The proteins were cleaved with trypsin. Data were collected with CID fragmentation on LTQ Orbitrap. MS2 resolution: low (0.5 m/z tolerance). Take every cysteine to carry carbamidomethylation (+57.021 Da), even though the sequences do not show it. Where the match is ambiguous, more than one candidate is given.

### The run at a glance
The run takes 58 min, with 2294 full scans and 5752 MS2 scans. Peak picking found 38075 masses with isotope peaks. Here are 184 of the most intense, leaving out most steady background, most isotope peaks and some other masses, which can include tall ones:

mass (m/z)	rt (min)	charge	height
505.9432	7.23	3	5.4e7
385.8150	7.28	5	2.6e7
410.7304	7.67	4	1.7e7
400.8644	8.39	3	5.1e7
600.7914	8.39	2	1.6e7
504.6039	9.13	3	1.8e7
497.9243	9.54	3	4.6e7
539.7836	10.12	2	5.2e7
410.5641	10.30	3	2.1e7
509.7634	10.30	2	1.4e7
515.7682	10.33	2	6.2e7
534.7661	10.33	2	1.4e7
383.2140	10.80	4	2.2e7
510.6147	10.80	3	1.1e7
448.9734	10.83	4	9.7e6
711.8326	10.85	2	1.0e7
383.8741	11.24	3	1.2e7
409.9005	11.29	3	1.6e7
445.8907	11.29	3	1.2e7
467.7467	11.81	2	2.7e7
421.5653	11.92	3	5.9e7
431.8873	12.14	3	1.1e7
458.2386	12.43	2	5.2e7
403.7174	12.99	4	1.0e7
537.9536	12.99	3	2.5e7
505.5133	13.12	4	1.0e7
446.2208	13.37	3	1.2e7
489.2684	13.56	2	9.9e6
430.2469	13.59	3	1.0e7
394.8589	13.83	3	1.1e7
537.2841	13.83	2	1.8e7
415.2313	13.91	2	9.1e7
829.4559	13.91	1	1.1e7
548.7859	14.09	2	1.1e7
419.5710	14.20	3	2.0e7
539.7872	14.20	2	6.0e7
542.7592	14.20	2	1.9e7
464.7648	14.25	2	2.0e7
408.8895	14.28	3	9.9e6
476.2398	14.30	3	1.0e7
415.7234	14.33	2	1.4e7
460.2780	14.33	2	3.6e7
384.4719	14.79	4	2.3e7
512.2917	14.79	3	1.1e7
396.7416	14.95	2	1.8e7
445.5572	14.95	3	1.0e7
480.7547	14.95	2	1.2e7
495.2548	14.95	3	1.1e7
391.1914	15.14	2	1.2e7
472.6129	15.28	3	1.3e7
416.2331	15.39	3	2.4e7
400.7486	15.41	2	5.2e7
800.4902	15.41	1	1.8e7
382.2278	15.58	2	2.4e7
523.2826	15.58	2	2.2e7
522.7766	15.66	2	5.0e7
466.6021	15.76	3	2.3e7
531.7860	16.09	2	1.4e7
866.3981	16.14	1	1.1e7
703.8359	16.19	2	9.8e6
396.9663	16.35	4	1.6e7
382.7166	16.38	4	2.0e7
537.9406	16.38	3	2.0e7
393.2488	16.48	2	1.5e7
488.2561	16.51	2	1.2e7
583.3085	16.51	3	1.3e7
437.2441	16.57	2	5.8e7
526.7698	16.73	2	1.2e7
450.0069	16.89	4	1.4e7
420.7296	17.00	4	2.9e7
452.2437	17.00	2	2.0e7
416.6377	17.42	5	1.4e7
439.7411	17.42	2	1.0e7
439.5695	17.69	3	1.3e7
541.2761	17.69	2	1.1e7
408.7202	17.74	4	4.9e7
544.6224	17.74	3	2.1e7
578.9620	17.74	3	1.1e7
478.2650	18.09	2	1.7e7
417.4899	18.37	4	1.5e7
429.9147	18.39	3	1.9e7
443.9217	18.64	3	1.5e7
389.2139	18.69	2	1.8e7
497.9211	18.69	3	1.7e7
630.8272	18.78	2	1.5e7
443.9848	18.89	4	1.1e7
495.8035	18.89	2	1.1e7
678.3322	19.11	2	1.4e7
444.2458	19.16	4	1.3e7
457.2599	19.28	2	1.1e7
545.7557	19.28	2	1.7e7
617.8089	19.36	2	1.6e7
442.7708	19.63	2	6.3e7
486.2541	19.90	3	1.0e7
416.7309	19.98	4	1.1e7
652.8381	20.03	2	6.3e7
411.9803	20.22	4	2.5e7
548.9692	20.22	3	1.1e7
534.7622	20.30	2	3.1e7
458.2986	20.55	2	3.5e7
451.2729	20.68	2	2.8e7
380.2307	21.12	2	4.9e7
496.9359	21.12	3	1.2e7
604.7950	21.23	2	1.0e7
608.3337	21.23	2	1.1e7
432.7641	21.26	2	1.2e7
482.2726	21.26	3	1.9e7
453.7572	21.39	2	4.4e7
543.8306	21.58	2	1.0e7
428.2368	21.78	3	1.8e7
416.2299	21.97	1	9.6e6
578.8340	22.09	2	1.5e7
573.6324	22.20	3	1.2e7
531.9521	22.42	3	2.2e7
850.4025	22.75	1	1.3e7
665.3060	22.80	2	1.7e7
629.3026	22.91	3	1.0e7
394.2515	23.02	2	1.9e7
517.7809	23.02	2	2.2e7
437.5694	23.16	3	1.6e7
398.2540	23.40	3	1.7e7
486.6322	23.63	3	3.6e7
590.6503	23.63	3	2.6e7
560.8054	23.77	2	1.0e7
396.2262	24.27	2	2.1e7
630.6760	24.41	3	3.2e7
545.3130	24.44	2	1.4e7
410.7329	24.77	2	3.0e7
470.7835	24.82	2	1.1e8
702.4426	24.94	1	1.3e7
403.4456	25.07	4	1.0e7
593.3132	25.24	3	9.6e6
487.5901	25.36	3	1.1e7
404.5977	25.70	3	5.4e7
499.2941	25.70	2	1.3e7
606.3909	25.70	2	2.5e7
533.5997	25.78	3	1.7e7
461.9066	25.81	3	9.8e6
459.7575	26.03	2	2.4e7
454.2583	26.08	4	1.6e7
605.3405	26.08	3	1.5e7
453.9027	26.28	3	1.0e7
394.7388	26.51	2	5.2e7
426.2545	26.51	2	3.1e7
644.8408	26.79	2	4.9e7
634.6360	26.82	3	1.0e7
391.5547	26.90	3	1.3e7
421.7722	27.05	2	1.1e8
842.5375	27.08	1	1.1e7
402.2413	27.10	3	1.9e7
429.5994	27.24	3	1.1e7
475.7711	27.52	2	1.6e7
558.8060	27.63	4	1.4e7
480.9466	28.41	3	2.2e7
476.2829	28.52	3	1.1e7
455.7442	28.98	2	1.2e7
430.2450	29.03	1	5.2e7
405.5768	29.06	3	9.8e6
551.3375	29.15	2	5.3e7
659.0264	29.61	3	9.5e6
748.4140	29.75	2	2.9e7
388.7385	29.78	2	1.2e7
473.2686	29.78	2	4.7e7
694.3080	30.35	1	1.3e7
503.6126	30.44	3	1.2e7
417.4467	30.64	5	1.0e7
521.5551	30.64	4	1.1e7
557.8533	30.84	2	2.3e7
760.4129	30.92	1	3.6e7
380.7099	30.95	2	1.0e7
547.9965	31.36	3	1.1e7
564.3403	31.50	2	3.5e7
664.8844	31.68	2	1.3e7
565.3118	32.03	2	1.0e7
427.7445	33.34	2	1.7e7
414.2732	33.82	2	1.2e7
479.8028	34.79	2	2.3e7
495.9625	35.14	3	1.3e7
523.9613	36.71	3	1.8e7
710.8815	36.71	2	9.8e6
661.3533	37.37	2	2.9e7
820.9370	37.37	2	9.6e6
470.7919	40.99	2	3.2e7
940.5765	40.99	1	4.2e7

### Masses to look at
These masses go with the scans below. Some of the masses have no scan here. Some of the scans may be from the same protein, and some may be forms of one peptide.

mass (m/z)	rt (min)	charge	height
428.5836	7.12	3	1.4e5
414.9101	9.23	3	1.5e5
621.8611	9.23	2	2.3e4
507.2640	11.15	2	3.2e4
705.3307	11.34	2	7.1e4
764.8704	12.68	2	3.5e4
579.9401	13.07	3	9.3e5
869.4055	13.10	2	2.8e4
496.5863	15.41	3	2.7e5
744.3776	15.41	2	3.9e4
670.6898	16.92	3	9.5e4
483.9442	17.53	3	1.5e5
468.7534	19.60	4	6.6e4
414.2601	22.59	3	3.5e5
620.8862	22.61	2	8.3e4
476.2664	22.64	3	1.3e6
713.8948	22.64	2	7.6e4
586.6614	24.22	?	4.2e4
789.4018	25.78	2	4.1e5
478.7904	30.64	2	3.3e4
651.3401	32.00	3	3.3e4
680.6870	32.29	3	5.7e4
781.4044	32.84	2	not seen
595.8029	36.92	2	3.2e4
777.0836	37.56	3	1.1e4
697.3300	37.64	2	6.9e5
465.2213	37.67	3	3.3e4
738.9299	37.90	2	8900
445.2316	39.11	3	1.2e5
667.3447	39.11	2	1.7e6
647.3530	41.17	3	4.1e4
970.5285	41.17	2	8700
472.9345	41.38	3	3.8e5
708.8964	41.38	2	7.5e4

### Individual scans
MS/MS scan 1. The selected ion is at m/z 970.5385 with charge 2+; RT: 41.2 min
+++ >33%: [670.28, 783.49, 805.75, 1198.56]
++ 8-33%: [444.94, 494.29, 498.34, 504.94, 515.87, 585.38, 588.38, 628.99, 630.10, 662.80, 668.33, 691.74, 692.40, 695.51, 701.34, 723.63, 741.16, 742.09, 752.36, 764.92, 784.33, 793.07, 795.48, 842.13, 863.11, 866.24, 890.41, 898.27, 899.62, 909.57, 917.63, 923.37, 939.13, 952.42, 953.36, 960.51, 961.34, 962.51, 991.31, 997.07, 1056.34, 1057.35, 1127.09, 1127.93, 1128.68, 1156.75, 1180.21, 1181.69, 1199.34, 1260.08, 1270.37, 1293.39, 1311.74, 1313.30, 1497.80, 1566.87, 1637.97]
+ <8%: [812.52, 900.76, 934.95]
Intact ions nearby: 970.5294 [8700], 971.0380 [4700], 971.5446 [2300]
Candidates:
- SELIDAIAASADIPKAAAGR - 90%
Interpreted peaks: 444.94 is y5 | 670.28 is y7 | 783.49 is y8 | 898.27 is y9 | 1056.34 is y11 | 1198.56 is y13 | 1311.74 is y14 | 1497.80 is y16 | 805.75 is y17++ | 628.99 is b6 | 742.09 is b7 | 1270.37 is b13 | 1566.87 is b16 | 1637.97 is b17 | 952.42 is y10-NH3 | 866.24 is b9-H2O | 953.36 is b10-H2O | 784.33 is y8 isotope

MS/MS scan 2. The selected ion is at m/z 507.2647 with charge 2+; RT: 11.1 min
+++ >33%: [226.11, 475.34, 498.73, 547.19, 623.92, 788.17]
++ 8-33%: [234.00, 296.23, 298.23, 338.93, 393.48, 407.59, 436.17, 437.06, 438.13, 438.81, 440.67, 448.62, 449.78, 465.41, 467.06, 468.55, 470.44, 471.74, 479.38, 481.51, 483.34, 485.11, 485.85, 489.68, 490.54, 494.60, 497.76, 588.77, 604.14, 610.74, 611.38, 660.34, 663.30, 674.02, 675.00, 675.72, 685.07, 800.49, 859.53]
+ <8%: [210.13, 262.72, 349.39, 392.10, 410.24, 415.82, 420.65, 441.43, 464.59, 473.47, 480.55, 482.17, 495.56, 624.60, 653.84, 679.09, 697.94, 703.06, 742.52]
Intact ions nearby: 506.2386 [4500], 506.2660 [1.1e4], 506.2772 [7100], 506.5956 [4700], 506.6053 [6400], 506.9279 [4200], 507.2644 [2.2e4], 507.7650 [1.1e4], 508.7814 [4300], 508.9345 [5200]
Candidates:
- PQLQPGM[+15.9949]AR - 98%
Interpreted peaks: 547.19 is y5 | 675.00 is y6 | 788.17 is y7 | 226.11 is b2 | 338.93 is b3 | 467.06 is b4 | 604.14 is b6-NH3

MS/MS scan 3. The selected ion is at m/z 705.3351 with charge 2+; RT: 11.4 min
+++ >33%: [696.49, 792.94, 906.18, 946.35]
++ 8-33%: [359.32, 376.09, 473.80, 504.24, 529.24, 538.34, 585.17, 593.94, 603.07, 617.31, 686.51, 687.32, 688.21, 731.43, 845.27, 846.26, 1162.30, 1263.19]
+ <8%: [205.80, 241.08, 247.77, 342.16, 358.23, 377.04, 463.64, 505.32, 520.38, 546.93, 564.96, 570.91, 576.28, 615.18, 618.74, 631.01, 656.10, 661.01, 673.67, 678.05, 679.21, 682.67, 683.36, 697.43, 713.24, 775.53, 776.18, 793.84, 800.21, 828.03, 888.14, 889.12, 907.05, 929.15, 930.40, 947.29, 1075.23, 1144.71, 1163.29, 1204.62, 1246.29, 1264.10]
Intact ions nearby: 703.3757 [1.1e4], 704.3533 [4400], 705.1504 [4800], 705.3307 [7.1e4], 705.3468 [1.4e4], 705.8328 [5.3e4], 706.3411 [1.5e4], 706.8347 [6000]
Candidates: no confident match

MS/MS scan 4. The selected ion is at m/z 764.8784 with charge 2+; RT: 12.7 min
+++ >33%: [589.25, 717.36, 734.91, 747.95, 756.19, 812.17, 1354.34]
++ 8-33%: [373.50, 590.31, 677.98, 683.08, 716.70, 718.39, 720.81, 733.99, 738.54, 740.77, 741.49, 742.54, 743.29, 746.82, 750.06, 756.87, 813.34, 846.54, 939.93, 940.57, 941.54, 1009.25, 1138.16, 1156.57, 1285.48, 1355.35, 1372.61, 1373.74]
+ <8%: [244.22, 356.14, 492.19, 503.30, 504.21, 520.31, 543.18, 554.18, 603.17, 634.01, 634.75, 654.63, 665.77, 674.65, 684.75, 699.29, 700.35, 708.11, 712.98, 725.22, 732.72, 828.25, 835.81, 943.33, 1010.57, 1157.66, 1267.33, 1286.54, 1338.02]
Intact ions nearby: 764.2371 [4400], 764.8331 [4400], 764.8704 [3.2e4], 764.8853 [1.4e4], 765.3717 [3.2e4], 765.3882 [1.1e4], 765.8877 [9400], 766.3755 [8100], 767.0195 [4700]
Candidates:
- SREFYEKPTSER - 99%
Interpreted peaks: 589.25 is y5 | 717.36 is y6 | 846.54 is y7 | 1009.25 is y8 | 1156.57 is y9 | 1285.48 is y10 | 244.22 is b2 | 520.31 is b4 | 683.08 is b5 | 812.17 is b6 | 940.57 is b7 | 1354.34 is b11 | 677.98 is b11++ | 699.29 is y6-H2O | 700.35 is y6-NH3 | 828.25 is y7-H2O | 356.14 is b3-NH3 | 503.30 is b4-NH3 | 756.19 is precursor-H2O++ | 590.31 is y5 isotope | 718.39 is y6 isotope | 813.34 is b6 isotope | 941.54 is b7 isotope | 1157.66 is y9 isotope | 1286.54 is y10 isotope | 1355.35 is b11 isotope

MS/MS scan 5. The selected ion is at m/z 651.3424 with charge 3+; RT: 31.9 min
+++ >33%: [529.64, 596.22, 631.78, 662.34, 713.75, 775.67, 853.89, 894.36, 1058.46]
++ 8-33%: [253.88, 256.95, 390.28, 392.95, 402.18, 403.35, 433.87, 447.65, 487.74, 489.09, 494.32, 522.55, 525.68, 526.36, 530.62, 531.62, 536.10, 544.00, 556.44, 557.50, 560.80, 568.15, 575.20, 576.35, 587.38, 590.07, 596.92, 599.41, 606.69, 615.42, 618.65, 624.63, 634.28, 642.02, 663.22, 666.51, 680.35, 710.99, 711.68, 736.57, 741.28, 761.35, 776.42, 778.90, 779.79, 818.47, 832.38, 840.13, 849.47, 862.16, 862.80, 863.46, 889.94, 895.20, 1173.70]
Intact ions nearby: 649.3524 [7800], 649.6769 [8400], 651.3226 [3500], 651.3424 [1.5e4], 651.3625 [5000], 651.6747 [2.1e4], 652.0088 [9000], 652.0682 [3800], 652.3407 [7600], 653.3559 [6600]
Candidates:
- LRQQPGVDPEAVMEGVAR - 99%
Interpreted peaks: 402.18 is y4 | 662.34 is y6 | 761.35 is y7 | 832.38 is y8 | 1058.46 is y10 | 529.64 is y10++ | 1173.70 is y11 | 713.75 is y14++ | 526.36 is b4 | 680.35 is b6 | 390.28 is b7++ | 894.36 is b8 | 447.65 is b8++ | 560.80 is b10++ | 596.22 is b11++ | 775.67 is b14++ | 853.89 is b16++ | 889.94 is b17++ | 587.38 is y11++ or b11-H2O++ | 403.35 is y4 isotope | 663.22 is y6 isotope | 895.20 is b8 isotope

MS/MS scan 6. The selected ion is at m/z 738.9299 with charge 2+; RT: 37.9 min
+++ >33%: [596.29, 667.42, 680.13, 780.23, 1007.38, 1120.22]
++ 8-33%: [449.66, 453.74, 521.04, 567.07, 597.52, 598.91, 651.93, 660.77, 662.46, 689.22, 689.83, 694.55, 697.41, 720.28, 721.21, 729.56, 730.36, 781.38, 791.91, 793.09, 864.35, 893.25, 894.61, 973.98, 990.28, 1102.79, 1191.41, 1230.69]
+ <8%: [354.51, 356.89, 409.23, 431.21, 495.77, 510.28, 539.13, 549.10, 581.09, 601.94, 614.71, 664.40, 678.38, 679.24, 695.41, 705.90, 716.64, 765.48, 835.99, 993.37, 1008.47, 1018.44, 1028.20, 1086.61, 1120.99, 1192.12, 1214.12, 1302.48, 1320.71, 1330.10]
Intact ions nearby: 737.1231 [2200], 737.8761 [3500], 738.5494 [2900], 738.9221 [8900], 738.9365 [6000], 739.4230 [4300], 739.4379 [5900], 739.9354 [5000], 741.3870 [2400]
Candidates:
- VGEALNLLAFSSKK - 99%
Interpreted peaks: 667.42 is y6 | 780.23 is y7 | 893.25 is y8 | 1007.38 is y9 | 1120.22 is y10 | 1191.41 is y11 | 1320.71 is y12 | 660.77 is y12++ | 689.22 is y13++ | 356.89 is b4 | 697.41 is b7 | 1028.20 is b10 | 431.21 is y4-H2O | 990.28 is y9-NH3 | 651.93 is y12-H2O++ | 567.07 is b6-NH3 | 679.24 is b7-H2O | 864.35 is b9-NH3 | 596.29 is y5 or y11++ | 680.13 is b7-NH3 or y13-H2O++ | 729.56 is precursor-H2O++ | 781.38 is y7 isotope | 1008.47 is y9 isotope

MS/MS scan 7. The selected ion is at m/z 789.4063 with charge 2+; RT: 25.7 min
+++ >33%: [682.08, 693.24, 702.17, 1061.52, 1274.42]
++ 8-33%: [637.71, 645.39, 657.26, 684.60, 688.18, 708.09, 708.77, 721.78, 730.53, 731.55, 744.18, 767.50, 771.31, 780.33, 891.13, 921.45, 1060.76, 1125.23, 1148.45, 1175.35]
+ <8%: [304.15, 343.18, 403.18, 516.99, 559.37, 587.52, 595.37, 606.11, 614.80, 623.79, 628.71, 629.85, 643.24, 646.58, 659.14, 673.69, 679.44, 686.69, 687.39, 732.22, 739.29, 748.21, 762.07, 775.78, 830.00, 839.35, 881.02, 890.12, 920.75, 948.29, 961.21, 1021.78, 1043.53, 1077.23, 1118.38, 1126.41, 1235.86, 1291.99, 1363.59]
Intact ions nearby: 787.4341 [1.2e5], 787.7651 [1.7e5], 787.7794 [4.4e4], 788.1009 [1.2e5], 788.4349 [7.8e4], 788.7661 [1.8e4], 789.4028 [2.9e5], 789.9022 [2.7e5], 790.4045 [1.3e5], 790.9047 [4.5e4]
Candidates:
- TIAGSARSM[+15.9949]GLNVEGV - 99%
Interpreted peaks: 304.15 is y3 | 403.18 is y4 | 516.99 is y5 | 687.39 is y7 | 921.45 is y9 | 1148.45 is y11 | 1363.59 is y14 | 682.08 is y14++ | 343.18 is b4 | 657.26 is b7 | 744.18 is b8 | 891.13 is b9 | 948.29 is b10 | 1061.52 is b11 | 1175.35 is b12 | 1274.42 is b13 | 702.17 is b14++ | 1043.53 is b11-H2O | 693.24 is b14-H2O++ | 637.71 is b13++ or y13-H2O++ | 780.33 is precursor-H2O++

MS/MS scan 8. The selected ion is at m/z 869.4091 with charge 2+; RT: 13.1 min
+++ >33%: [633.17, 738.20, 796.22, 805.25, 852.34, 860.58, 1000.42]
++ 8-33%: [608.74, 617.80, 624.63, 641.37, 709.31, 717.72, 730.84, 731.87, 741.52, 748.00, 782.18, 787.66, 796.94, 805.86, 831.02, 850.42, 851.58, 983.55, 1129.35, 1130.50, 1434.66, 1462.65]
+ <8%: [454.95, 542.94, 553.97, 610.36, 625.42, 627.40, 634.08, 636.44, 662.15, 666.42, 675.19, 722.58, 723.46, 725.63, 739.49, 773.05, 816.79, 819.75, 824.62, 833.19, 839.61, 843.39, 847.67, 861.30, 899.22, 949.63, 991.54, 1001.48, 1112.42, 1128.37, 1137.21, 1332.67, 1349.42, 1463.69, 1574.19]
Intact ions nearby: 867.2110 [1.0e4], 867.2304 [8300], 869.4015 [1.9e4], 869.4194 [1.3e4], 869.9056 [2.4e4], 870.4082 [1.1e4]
Candidates:
- [+42.0106]-SNNDQKRDEGYIEK - 99%
Interpreted peaks: 738.20 is y6 | 633.17 is y10++ | 748.00 is y12++ | 805.25 is y13++ | 1000.42 is b8 | 1129.35 is b9 | 1349.42 is b11 | 1462.65 is b12 | 731.87 is b12++ | 796.22 is b13++ | 454.95 is b4-H2O | 1112.42 is b9-NH3 | 860.58 is precursor-H2O++ | 1001.48 is b8 isotope | 1130.50 is b9 isotope | 1463.69 is b12 isotope

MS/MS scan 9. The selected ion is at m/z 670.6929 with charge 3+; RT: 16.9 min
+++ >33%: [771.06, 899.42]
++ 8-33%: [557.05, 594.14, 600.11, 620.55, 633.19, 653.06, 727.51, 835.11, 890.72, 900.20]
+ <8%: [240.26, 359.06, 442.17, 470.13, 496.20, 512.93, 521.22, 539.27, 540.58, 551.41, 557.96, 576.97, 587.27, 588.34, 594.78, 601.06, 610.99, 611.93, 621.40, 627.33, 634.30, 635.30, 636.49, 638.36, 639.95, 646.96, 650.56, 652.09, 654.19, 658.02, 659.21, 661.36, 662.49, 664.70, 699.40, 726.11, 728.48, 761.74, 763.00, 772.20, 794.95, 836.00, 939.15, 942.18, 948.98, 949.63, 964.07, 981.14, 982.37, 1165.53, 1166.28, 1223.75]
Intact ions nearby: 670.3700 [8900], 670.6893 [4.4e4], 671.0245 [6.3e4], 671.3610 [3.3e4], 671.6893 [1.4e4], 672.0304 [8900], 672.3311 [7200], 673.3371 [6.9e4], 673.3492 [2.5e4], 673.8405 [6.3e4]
Candidates:
- IVEKSDVPALQNCPQRR - 99%
Interpreted peaks: 620.55 is y10++ | 727.51 is y12++ | 771.06 is y13++ | 835.11 is y14++ | 899.42 is y15++ | 600.11 is y15+++ | 948.98 is y16++ | 633.19 is y16+++ | 890.72 is y15-H2O++ | 594.14 is y15-H2O+++ | 557.05 is y14+++ or b5

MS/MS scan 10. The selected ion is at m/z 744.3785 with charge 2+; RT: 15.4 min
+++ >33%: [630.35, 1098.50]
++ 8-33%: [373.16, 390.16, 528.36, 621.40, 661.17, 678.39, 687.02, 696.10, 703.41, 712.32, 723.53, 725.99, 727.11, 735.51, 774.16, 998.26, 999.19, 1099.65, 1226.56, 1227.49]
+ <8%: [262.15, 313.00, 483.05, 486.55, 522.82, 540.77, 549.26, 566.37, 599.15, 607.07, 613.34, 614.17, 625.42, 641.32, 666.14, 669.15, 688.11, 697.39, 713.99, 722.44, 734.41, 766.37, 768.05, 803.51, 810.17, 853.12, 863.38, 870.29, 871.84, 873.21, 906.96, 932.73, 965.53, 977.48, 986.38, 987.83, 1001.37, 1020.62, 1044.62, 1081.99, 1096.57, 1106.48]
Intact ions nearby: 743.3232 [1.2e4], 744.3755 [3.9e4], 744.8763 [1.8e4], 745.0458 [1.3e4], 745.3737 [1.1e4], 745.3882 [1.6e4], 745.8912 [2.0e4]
Candidates:
- IDGASGNVLRDQKD - 99%
Interpreted peaks: 262.15 is y2 | 390.16 is y3 | 661.17 is y5 | 1044.62 is y9 | 522.82 is y9++ | 566.37 is y10++ | 630.35 is y12++ | 1098.50 is b11 | 1226.56 is b12 | 373.16 is y3-NH3 | 621.40 is y12-H2O++ | 965.53 is b10-H2O | 735.51 is precursor-H2O++ | 1099.65 is b11 isotope | 1227.49 is b12 isotope

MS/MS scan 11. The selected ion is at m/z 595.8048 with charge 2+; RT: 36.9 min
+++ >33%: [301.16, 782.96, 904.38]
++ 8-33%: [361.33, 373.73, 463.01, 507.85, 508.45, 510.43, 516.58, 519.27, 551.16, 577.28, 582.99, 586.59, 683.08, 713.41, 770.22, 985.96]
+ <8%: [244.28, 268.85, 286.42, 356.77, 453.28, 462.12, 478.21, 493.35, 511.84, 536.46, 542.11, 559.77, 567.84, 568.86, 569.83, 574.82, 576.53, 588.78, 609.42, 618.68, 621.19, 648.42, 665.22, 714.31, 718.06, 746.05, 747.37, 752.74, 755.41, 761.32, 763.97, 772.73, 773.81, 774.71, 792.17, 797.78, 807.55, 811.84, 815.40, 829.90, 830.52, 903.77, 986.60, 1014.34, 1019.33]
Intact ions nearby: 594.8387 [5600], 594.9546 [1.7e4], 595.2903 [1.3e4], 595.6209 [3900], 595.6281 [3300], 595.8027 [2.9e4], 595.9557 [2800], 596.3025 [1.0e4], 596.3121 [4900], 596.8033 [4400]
Candidates:
- ASQPWLFRDA - 99%
Interpreted peaks: 361.33 is y3 | 508.45 is y4 | 807.55 is y6 | 904.38 is y7 | 830.52 is b7 | 986.60 is b8 | 507.85 is y8-H2O++

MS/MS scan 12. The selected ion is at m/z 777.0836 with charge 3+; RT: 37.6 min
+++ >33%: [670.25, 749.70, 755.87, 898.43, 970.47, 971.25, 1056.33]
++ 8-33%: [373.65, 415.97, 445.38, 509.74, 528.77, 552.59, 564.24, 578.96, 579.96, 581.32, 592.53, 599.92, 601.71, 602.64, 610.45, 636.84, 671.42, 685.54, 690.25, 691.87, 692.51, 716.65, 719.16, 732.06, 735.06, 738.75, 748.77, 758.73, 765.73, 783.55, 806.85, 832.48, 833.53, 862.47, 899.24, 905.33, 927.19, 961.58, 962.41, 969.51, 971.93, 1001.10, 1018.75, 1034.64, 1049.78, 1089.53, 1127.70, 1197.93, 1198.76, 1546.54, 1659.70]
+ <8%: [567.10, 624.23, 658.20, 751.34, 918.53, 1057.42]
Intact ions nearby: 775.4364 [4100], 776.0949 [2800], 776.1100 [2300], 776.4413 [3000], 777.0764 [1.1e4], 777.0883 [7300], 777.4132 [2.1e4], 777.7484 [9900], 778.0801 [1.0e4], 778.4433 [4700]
Against scan 1, this peptide measures about 389.17 Da heavier. Shared peaks include that scan's y5, y7, y8, y9 and y11. Moved by the same mass: scan 1's b13 to 1659.70 (b16 here).
Candidates:
- M[+15.9949]NKSELIDAIAASADIPKAAAGR - 99%
Interpreted peaks: 445.38 is y5 | 670.25 is y7 | 783.55 is y8 | 898.43 is y9 | 969.51 is y10 | 1056.33 is y11 | 528.77 is y11++ | 1127.70 is y12 | 564.24 is y12++ | 599.92 is y13++ | 691.87 is y15++ | 749.70 is y16++ | 862.47 is y18++ | 927.19 is y19++ | 970.47 is y20++ | 1034.64 is y21++ | 690.25 is y21+++ | 832.48 is b7 | 509.74 is b9++ | 601.71 is b11++ | 716.65 is b14++ | 1659.70 is b16 | 1049.78 is b21++ | 961.58 is y20-H2O++ | 719.16 is b6 or b22+++ | 671.42 is y7 isotope | 833.53 is b7 isotope | 899.24 is y9 isotope | 1057.42 is y11 isotope

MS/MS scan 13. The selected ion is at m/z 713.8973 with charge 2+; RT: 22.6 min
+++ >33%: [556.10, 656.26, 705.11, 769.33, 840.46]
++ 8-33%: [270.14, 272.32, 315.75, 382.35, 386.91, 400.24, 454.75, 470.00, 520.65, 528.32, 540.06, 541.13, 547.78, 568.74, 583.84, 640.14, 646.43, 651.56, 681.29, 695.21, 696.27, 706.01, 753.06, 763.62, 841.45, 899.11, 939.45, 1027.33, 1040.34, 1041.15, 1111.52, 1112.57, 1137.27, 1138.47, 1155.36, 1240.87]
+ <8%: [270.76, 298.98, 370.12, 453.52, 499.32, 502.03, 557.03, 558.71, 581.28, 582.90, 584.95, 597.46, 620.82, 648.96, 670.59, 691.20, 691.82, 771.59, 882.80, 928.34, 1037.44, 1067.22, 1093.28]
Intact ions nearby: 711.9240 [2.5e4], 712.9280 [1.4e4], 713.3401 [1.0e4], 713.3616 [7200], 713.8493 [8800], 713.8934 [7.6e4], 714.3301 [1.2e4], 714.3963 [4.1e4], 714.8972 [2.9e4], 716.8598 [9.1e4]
Candidates:
- WEATVALQKQPR - 99%
Interpreted peaks: 400.24 is y3 | 528.32 is y4 | 656.26 is y5 | 769.33 is y6 | 840.46 is y7 | 939.45 is y8 | 1040.34 is y9 | 520.65 is y9++ | 1111.52 is y10 | 556.10 is y10++ | 620.82 is y11++ | 386.91 is b3 | 1027.33 is b9 | 1155.36 is b10 | 298.98 is b2-NH3 | 470.00 is b4-H2O | 640.14 is b6-H2O | 1138.47 is b10-NH3 | 705.11 is precursor-H2O++ | 841.45 is y7 isotope | 1041.15 is y9 isotope | 1112.57 is y10 isotope

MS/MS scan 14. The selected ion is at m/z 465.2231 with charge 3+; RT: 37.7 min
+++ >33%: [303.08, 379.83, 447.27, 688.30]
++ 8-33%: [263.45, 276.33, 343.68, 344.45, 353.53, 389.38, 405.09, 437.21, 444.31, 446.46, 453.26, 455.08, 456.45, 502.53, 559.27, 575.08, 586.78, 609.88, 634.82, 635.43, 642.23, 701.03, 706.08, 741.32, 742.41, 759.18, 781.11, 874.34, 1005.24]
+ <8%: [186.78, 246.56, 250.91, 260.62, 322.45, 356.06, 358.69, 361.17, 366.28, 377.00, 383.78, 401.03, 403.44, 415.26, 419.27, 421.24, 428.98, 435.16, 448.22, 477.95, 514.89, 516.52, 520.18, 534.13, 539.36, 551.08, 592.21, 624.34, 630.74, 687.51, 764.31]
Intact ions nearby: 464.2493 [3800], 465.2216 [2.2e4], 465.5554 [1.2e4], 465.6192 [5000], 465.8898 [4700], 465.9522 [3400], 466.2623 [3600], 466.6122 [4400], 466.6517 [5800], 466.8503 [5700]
Candidates:
- SM[+15.9949]QDPLADMLTR - 99%
Interpreted peaks: 276.33 is y2 | 389.38 is y3 | 520.18 is y4 | 260.62 is y4++ | 635.43 is y5 | 353.53 is y6++ | 516.52 is y9++ | 477.95 is b4 | 575.08 is b5 | 688.30 is b6 | 759.18 is b7 | 379.83 is b7++ | 874.34 is b8 | 1005.24 is b9 | 741.32 is b7-H2O | 742.41 is b7-H2O isotope

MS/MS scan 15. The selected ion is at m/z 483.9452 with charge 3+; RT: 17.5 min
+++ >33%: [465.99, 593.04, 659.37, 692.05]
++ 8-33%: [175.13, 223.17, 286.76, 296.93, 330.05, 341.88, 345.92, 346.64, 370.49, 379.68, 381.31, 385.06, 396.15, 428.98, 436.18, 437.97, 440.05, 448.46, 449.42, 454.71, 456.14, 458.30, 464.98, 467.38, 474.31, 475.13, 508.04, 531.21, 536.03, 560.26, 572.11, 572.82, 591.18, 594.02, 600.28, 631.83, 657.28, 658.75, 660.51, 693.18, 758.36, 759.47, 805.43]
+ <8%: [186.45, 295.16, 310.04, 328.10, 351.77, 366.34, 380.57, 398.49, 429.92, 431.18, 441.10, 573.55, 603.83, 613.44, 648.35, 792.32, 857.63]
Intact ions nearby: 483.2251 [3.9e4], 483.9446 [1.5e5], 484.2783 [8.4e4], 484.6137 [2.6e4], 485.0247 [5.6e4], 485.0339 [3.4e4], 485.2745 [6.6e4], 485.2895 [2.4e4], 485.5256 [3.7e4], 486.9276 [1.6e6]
Candidates:
- HIDVQVVSPTRAK - 99%
Interpreted peaks: 475.13 is y4 | 572.11 is y5 | 659.37 is y6 | 330.05 is y6++ | 758.36 is y7 | 379.68 is y7++ | 600.28 is y11++ | 464.98 is b4 | 593.04 is b5 | 296.93 is b5++ | 692.05 is b6 | 346.64 is b6++ | 396.15 is b7++ | 440.05 is b8++ | 286.76 is y5++ or y8+++ | 594.02 is b5 isotope | 660.51 is y6 isotope | 693.18 is b6 isotope

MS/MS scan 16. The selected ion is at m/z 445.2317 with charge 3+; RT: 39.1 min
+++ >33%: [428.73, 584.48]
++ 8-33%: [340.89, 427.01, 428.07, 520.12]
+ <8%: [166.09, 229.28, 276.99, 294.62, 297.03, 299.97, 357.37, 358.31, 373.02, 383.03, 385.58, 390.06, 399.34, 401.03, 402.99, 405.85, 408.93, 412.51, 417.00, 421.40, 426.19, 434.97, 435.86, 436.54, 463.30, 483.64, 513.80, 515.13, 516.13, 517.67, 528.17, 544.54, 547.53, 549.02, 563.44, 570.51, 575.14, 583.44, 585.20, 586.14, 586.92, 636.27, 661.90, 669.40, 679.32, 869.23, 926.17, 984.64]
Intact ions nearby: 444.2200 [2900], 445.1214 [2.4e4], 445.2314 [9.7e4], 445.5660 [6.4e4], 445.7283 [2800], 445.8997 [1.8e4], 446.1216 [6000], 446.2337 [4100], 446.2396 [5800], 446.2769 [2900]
Candidates:
- ALADAAREAGLEF - 98%
Interpreted peaks: 166.09 is y1 | 575.14 is y11++ | 869.23 is b9 | 434.97 is b9++ | 926.17 is b10 | 520.12 is b11++ | 584.48 is b12++ | 426.19 is b9-H2O++ | 427.01 is b9-NH3++

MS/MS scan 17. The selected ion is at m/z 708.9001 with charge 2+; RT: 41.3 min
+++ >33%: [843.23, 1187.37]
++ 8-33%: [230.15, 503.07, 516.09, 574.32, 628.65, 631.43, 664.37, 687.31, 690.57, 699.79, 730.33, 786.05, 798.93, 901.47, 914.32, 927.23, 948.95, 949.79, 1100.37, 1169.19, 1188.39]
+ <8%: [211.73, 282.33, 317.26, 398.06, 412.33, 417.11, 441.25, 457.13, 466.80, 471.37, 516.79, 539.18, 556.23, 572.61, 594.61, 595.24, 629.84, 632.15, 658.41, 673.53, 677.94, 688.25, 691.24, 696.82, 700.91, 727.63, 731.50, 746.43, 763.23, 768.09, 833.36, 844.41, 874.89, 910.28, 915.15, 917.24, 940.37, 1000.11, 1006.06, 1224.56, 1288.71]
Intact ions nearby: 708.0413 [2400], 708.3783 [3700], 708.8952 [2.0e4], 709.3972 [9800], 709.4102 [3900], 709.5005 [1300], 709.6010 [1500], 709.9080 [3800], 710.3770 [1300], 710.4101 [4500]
Candidates:
- TKSWALVDVLER - 99%
Interpreted peaks: 417.11 is y3 | 516.09 is y4 | 631.43 is y5 | 730.33 is y6 | 843.23 is y7 | 914.32 is y8 | 1100.37 is y9 | 1187.37 is y10 | 658.41 is y11++ | 230.15 is b2 | 503.07 is b4 | 574.32 is b5 | 687.31 is b6 | 786.05 is b7 | 901.47 is b8 | 556.23 is b5-H2O | 1224.56 is b11-H2O | 699.79 is precursor-H2O++ | 688.25 is b6 isotope | 731.50 is y6 isotope | 844.41 is y7 isotope | 915.15 is y8 isotope | 1188.39 is y10 isotope

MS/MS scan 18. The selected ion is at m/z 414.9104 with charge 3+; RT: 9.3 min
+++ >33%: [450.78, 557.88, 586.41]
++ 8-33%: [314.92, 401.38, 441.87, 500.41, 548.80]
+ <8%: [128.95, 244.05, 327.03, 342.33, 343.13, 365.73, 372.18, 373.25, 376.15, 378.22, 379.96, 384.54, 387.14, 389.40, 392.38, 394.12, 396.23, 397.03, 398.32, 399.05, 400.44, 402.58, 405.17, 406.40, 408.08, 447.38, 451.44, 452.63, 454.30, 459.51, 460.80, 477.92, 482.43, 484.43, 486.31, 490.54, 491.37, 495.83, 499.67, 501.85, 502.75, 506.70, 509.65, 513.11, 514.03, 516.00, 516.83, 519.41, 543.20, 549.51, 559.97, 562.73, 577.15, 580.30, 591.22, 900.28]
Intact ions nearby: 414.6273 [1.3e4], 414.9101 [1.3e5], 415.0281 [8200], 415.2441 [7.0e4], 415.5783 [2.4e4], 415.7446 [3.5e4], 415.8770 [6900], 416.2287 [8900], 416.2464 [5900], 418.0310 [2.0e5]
Candidates:
- AGDVVAVREKAK - 99%
Interpreted peaks: 365.73 is y6++ | 401.38 is y7++ | 450.78 is y8++ | 500.41 is y9++ | 557.88 is y10++ | 586.41 is y11++ | 244.05 is b3 | 343.13 is b4 | 441.87 is y8-H2O++ | 548.80 is b11++ or y10-H2O++

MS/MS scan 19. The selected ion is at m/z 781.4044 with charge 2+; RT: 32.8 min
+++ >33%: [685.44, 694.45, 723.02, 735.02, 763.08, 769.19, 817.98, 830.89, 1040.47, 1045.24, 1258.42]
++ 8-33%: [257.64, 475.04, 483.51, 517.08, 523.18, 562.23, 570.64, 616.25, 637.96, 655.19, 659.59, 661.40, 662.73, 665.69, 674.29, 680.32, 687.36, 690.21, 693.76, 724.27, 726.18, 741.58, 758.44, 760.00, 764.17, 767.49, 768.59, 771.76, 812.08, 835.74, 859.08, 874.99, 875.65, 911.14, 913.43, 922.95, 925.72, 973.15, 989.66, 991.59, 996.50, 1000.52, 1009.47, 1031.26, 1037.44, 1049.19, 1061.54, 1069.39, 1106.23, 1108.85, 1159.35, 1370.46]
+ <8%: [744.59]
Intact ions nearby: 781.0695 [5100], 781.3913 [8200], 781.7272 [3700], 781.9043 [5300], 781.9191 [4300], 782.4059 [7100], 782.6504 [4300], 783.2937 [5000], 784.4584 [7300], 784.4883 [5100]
Compared with scan 7, the neutral mass is about 16.00 Da lighter. Shared peaks include that scan's y5 and y7. Moved by the same mass, divided by the ion's charge: that scan's b11 to 1045.24, b12 to 1159.35, b13 to 1258.42, b14++ to 694.45, y14++ to 674.29.
Candidates:
- TIAGSARSMGLNVEGV - 99%
Interpreted peaks: 517.08 is y5 | 687.36 is y7 | 817.98 is y8 | 1061.54 is y10 | 674.29 is y14++ | 1045.24 is b11 | 1159.35 is b12 | 1258.42 is b13 | 694.45 is b14++ | 726.18 is b8-H2O | 1370.46 is b14-NH3

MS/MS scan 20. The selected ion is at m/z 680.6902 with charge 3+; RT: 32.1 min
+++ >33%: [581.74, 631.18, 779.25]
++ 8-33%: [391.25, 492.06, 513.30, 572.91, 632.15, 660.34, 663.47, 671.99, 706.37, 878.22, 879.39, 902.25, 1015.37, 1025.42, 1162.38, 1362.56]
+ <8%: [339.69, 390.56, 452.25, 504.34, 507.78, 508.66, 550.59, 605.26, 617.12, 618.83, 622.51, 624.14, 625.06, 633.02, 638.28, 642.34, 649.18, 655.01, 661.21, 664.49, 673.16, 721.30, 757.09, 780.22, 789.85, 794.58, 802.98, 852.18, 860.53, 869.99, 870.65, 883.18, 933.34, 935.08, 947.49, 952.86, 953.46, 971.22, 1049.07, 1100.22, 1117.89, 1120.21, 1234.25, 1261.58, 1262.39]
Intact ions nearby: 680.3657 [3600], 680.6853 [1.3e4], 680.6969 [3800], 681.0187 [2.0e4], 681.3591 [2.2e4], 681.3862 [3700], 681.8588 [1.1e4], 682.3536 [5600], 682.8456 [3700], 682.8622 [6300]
Candidates:
- Q[+0.9840]KVASSDALLFVTPEYNR at M+1 - 70%
- none of these - 30%
Interpreted peaks: 452.25 is y3 | 779.25 is y6 | 878.22 is y7 | 1025.42 is y8 | 513.30 is y8++ | 507.78 is b10++ | 581.74 is b11++ | 631.18 is b12++ | 794.58 is b15++ | 660.34 is y5-H2O | 780.22 is y6 isotope

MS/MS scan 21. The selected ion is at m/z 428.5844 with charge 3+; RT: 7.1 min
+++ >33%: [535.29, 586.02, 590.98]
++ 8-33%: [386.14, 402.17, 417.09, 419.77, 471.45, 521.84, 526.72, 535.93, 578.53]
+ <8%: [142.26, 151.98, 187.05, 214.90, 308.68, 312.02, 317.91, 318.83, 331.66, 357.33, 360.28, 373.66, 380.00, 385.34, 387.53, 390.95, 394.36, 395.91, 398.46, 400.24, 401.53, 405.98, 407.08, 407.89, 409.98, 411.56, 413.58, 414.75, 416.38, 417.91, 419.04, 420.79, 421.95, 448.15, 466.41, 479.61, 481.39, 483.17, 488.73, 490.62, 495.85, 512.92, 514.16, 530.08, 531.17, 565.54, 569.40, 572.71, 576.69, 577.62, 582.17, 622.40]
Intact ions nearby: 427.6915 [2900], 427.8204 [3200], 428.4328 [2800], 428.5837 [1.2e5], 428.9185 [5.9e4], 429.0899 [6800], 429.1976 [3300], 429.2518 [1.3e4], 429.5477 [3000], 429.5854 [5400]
Candidates:
- LTGRPHGVYRK - 99%
Interpreted peaks: 466.41 is y3 | 622.40 is y5 | 535.29 is y9++ | 586.02 is y10++

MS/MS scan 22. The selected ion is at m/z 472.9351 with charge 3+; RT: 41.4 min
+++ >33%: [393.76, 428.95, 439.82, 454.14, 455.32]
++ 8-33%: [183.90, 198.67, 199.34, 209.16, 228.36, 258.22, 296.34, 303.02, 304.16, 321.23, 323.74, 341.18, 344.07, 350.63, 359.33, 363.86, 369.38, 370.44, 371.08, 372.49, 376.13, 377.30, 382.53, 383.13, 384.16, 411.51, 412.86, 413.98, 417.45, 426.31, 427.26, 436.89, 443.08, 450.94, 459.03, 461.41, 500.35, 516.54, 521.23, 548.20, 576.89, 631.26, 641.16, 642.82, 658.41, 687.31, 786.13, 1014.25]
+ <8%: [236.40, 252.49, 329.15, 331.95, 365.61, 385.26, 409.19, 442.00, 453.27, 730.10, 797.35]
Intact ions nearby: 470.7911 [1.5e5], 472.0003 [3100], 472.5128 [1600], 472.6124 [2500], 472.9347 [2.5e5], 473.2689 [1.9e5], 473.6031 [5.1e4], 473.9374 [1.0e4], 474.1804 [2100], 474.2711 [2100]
The same neutral mass as scan 17, at another charge and at about the same time. Recurring here: that scan's b6, y5 and y11++.
Candidates:
- TKSWALVDVLER - 99%
Interpreted peaks: 304.16 is y2 | 209.16 is y3++ | 631.26 is y5 | 365.61 is y6++ | 658.41 is y11++ | 252.49 is b4++ | 687.31 is b6 | 344.07 is b6++ | 393.76 is b7++ | 450.94 is b8++

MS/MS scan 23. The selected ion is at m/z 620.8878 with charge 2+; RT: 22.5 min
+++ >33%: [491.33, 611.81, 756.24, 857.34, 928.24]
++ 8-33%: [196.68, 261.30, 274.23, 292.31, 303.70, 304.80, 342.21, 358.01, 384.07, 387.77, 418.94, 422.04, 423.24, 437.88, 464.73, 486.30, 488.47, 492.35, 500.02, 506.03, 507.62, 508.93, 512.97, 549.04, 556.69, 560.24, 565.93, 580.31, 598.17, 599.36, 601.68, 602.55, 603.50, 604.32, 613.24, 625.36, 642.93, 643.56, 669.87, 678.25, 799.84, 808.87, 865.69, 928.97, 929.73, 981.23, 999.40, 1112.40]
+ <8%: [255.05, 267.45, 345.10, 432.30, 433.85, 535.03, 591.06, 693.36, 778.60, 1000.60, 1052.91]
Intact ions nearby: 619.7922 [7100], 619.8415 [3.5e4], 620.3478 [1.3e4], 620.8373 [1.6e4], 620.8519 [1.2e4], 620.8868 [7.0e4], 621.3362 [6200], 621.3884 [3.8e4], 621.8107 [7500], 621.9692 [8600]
Candidates:
- GAIAATLPKGTLK - 99%
Interpreted peaks: 756.24 is y7 | 857.34 is y8 | 928.24 is y9 | 464.73 is y9++ | 999.40 is y10 | 500.02 is y10++ | 1112.40 is y11 | 556.69 is y11++ | 384.07 is b5 | 598.17 is b7 | 981.23 is b11 | 491.33 is b11++ or y10-H2O++ | 611.81 is precursor-H2O++

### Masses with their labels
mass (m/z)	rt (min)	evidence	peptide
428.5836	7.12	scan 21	LTGRPHGVYRK
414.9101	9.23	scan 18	AGDVVAVREKAK
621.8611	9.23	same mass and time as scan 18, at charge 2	AGDVVAVREKAK
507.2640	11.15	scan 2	PQLQPGM[+15.9949]AR
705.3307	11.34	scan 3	no label
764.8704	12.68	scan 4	SREFYEKPTSER
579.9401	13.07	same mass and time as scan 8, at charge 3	[+42.0106]-SNNDQKRDEGYIEK
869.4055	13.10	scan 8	[+42.0106]-SNNDQKRDEGYIEK
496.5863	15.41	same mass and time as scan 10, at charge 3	IDGASGNVLRDQKD
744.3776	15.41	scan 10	IDGASGNVLRDQKD
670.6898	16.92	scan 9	IVEKSDVPALQNCPQRR
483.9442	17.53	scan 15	HIDVQVVSPTRAK
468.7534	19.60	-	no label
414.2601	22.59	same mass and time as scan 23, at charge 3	GAIAATLPKGTLK
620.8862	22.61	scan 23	GAIAATLPKGTLK
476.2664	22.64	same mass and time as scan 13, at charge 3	WEATVALQKQPR
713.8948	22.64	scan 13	WEATVALQKQPR
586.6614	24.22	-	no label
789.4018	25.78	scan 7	TIAGSARSM[+15.9949]GLNVEGV
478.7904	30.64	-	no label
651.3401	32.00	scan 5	LRQQPGVDPEAVMEGVAR
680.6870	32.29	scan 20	Q[+0.9840]KVASSDALLFVTPEYNR at M+1 (uncertain)
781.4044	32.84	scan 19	TIAGSARSMGLNVEGV
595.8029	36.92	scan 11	ASQPWLFRDA
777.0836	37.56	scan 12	M[+15.9949]NKSELIDAIAASADIPKAAAGR
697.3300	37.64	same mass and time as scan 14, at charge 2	SM[+15.9949]QDPLADMLTR
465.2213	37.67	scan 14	SM[+15.9949]QDPLADMLTR
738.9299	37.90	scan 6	VGEALNLLAFSSKK
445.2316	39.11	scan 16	ALADAAREAGLEF
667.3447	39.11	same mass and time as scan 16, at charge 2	ALADAAREAGLEF
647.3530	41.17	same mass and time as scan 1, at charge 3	SELIDAIAASADIPKAAAGR
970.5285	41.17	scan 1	SELIDAIAASADIPKAAAGR
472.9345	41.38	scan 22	TKSWALVDVLER
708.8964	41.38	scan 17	TKSWALVDVLER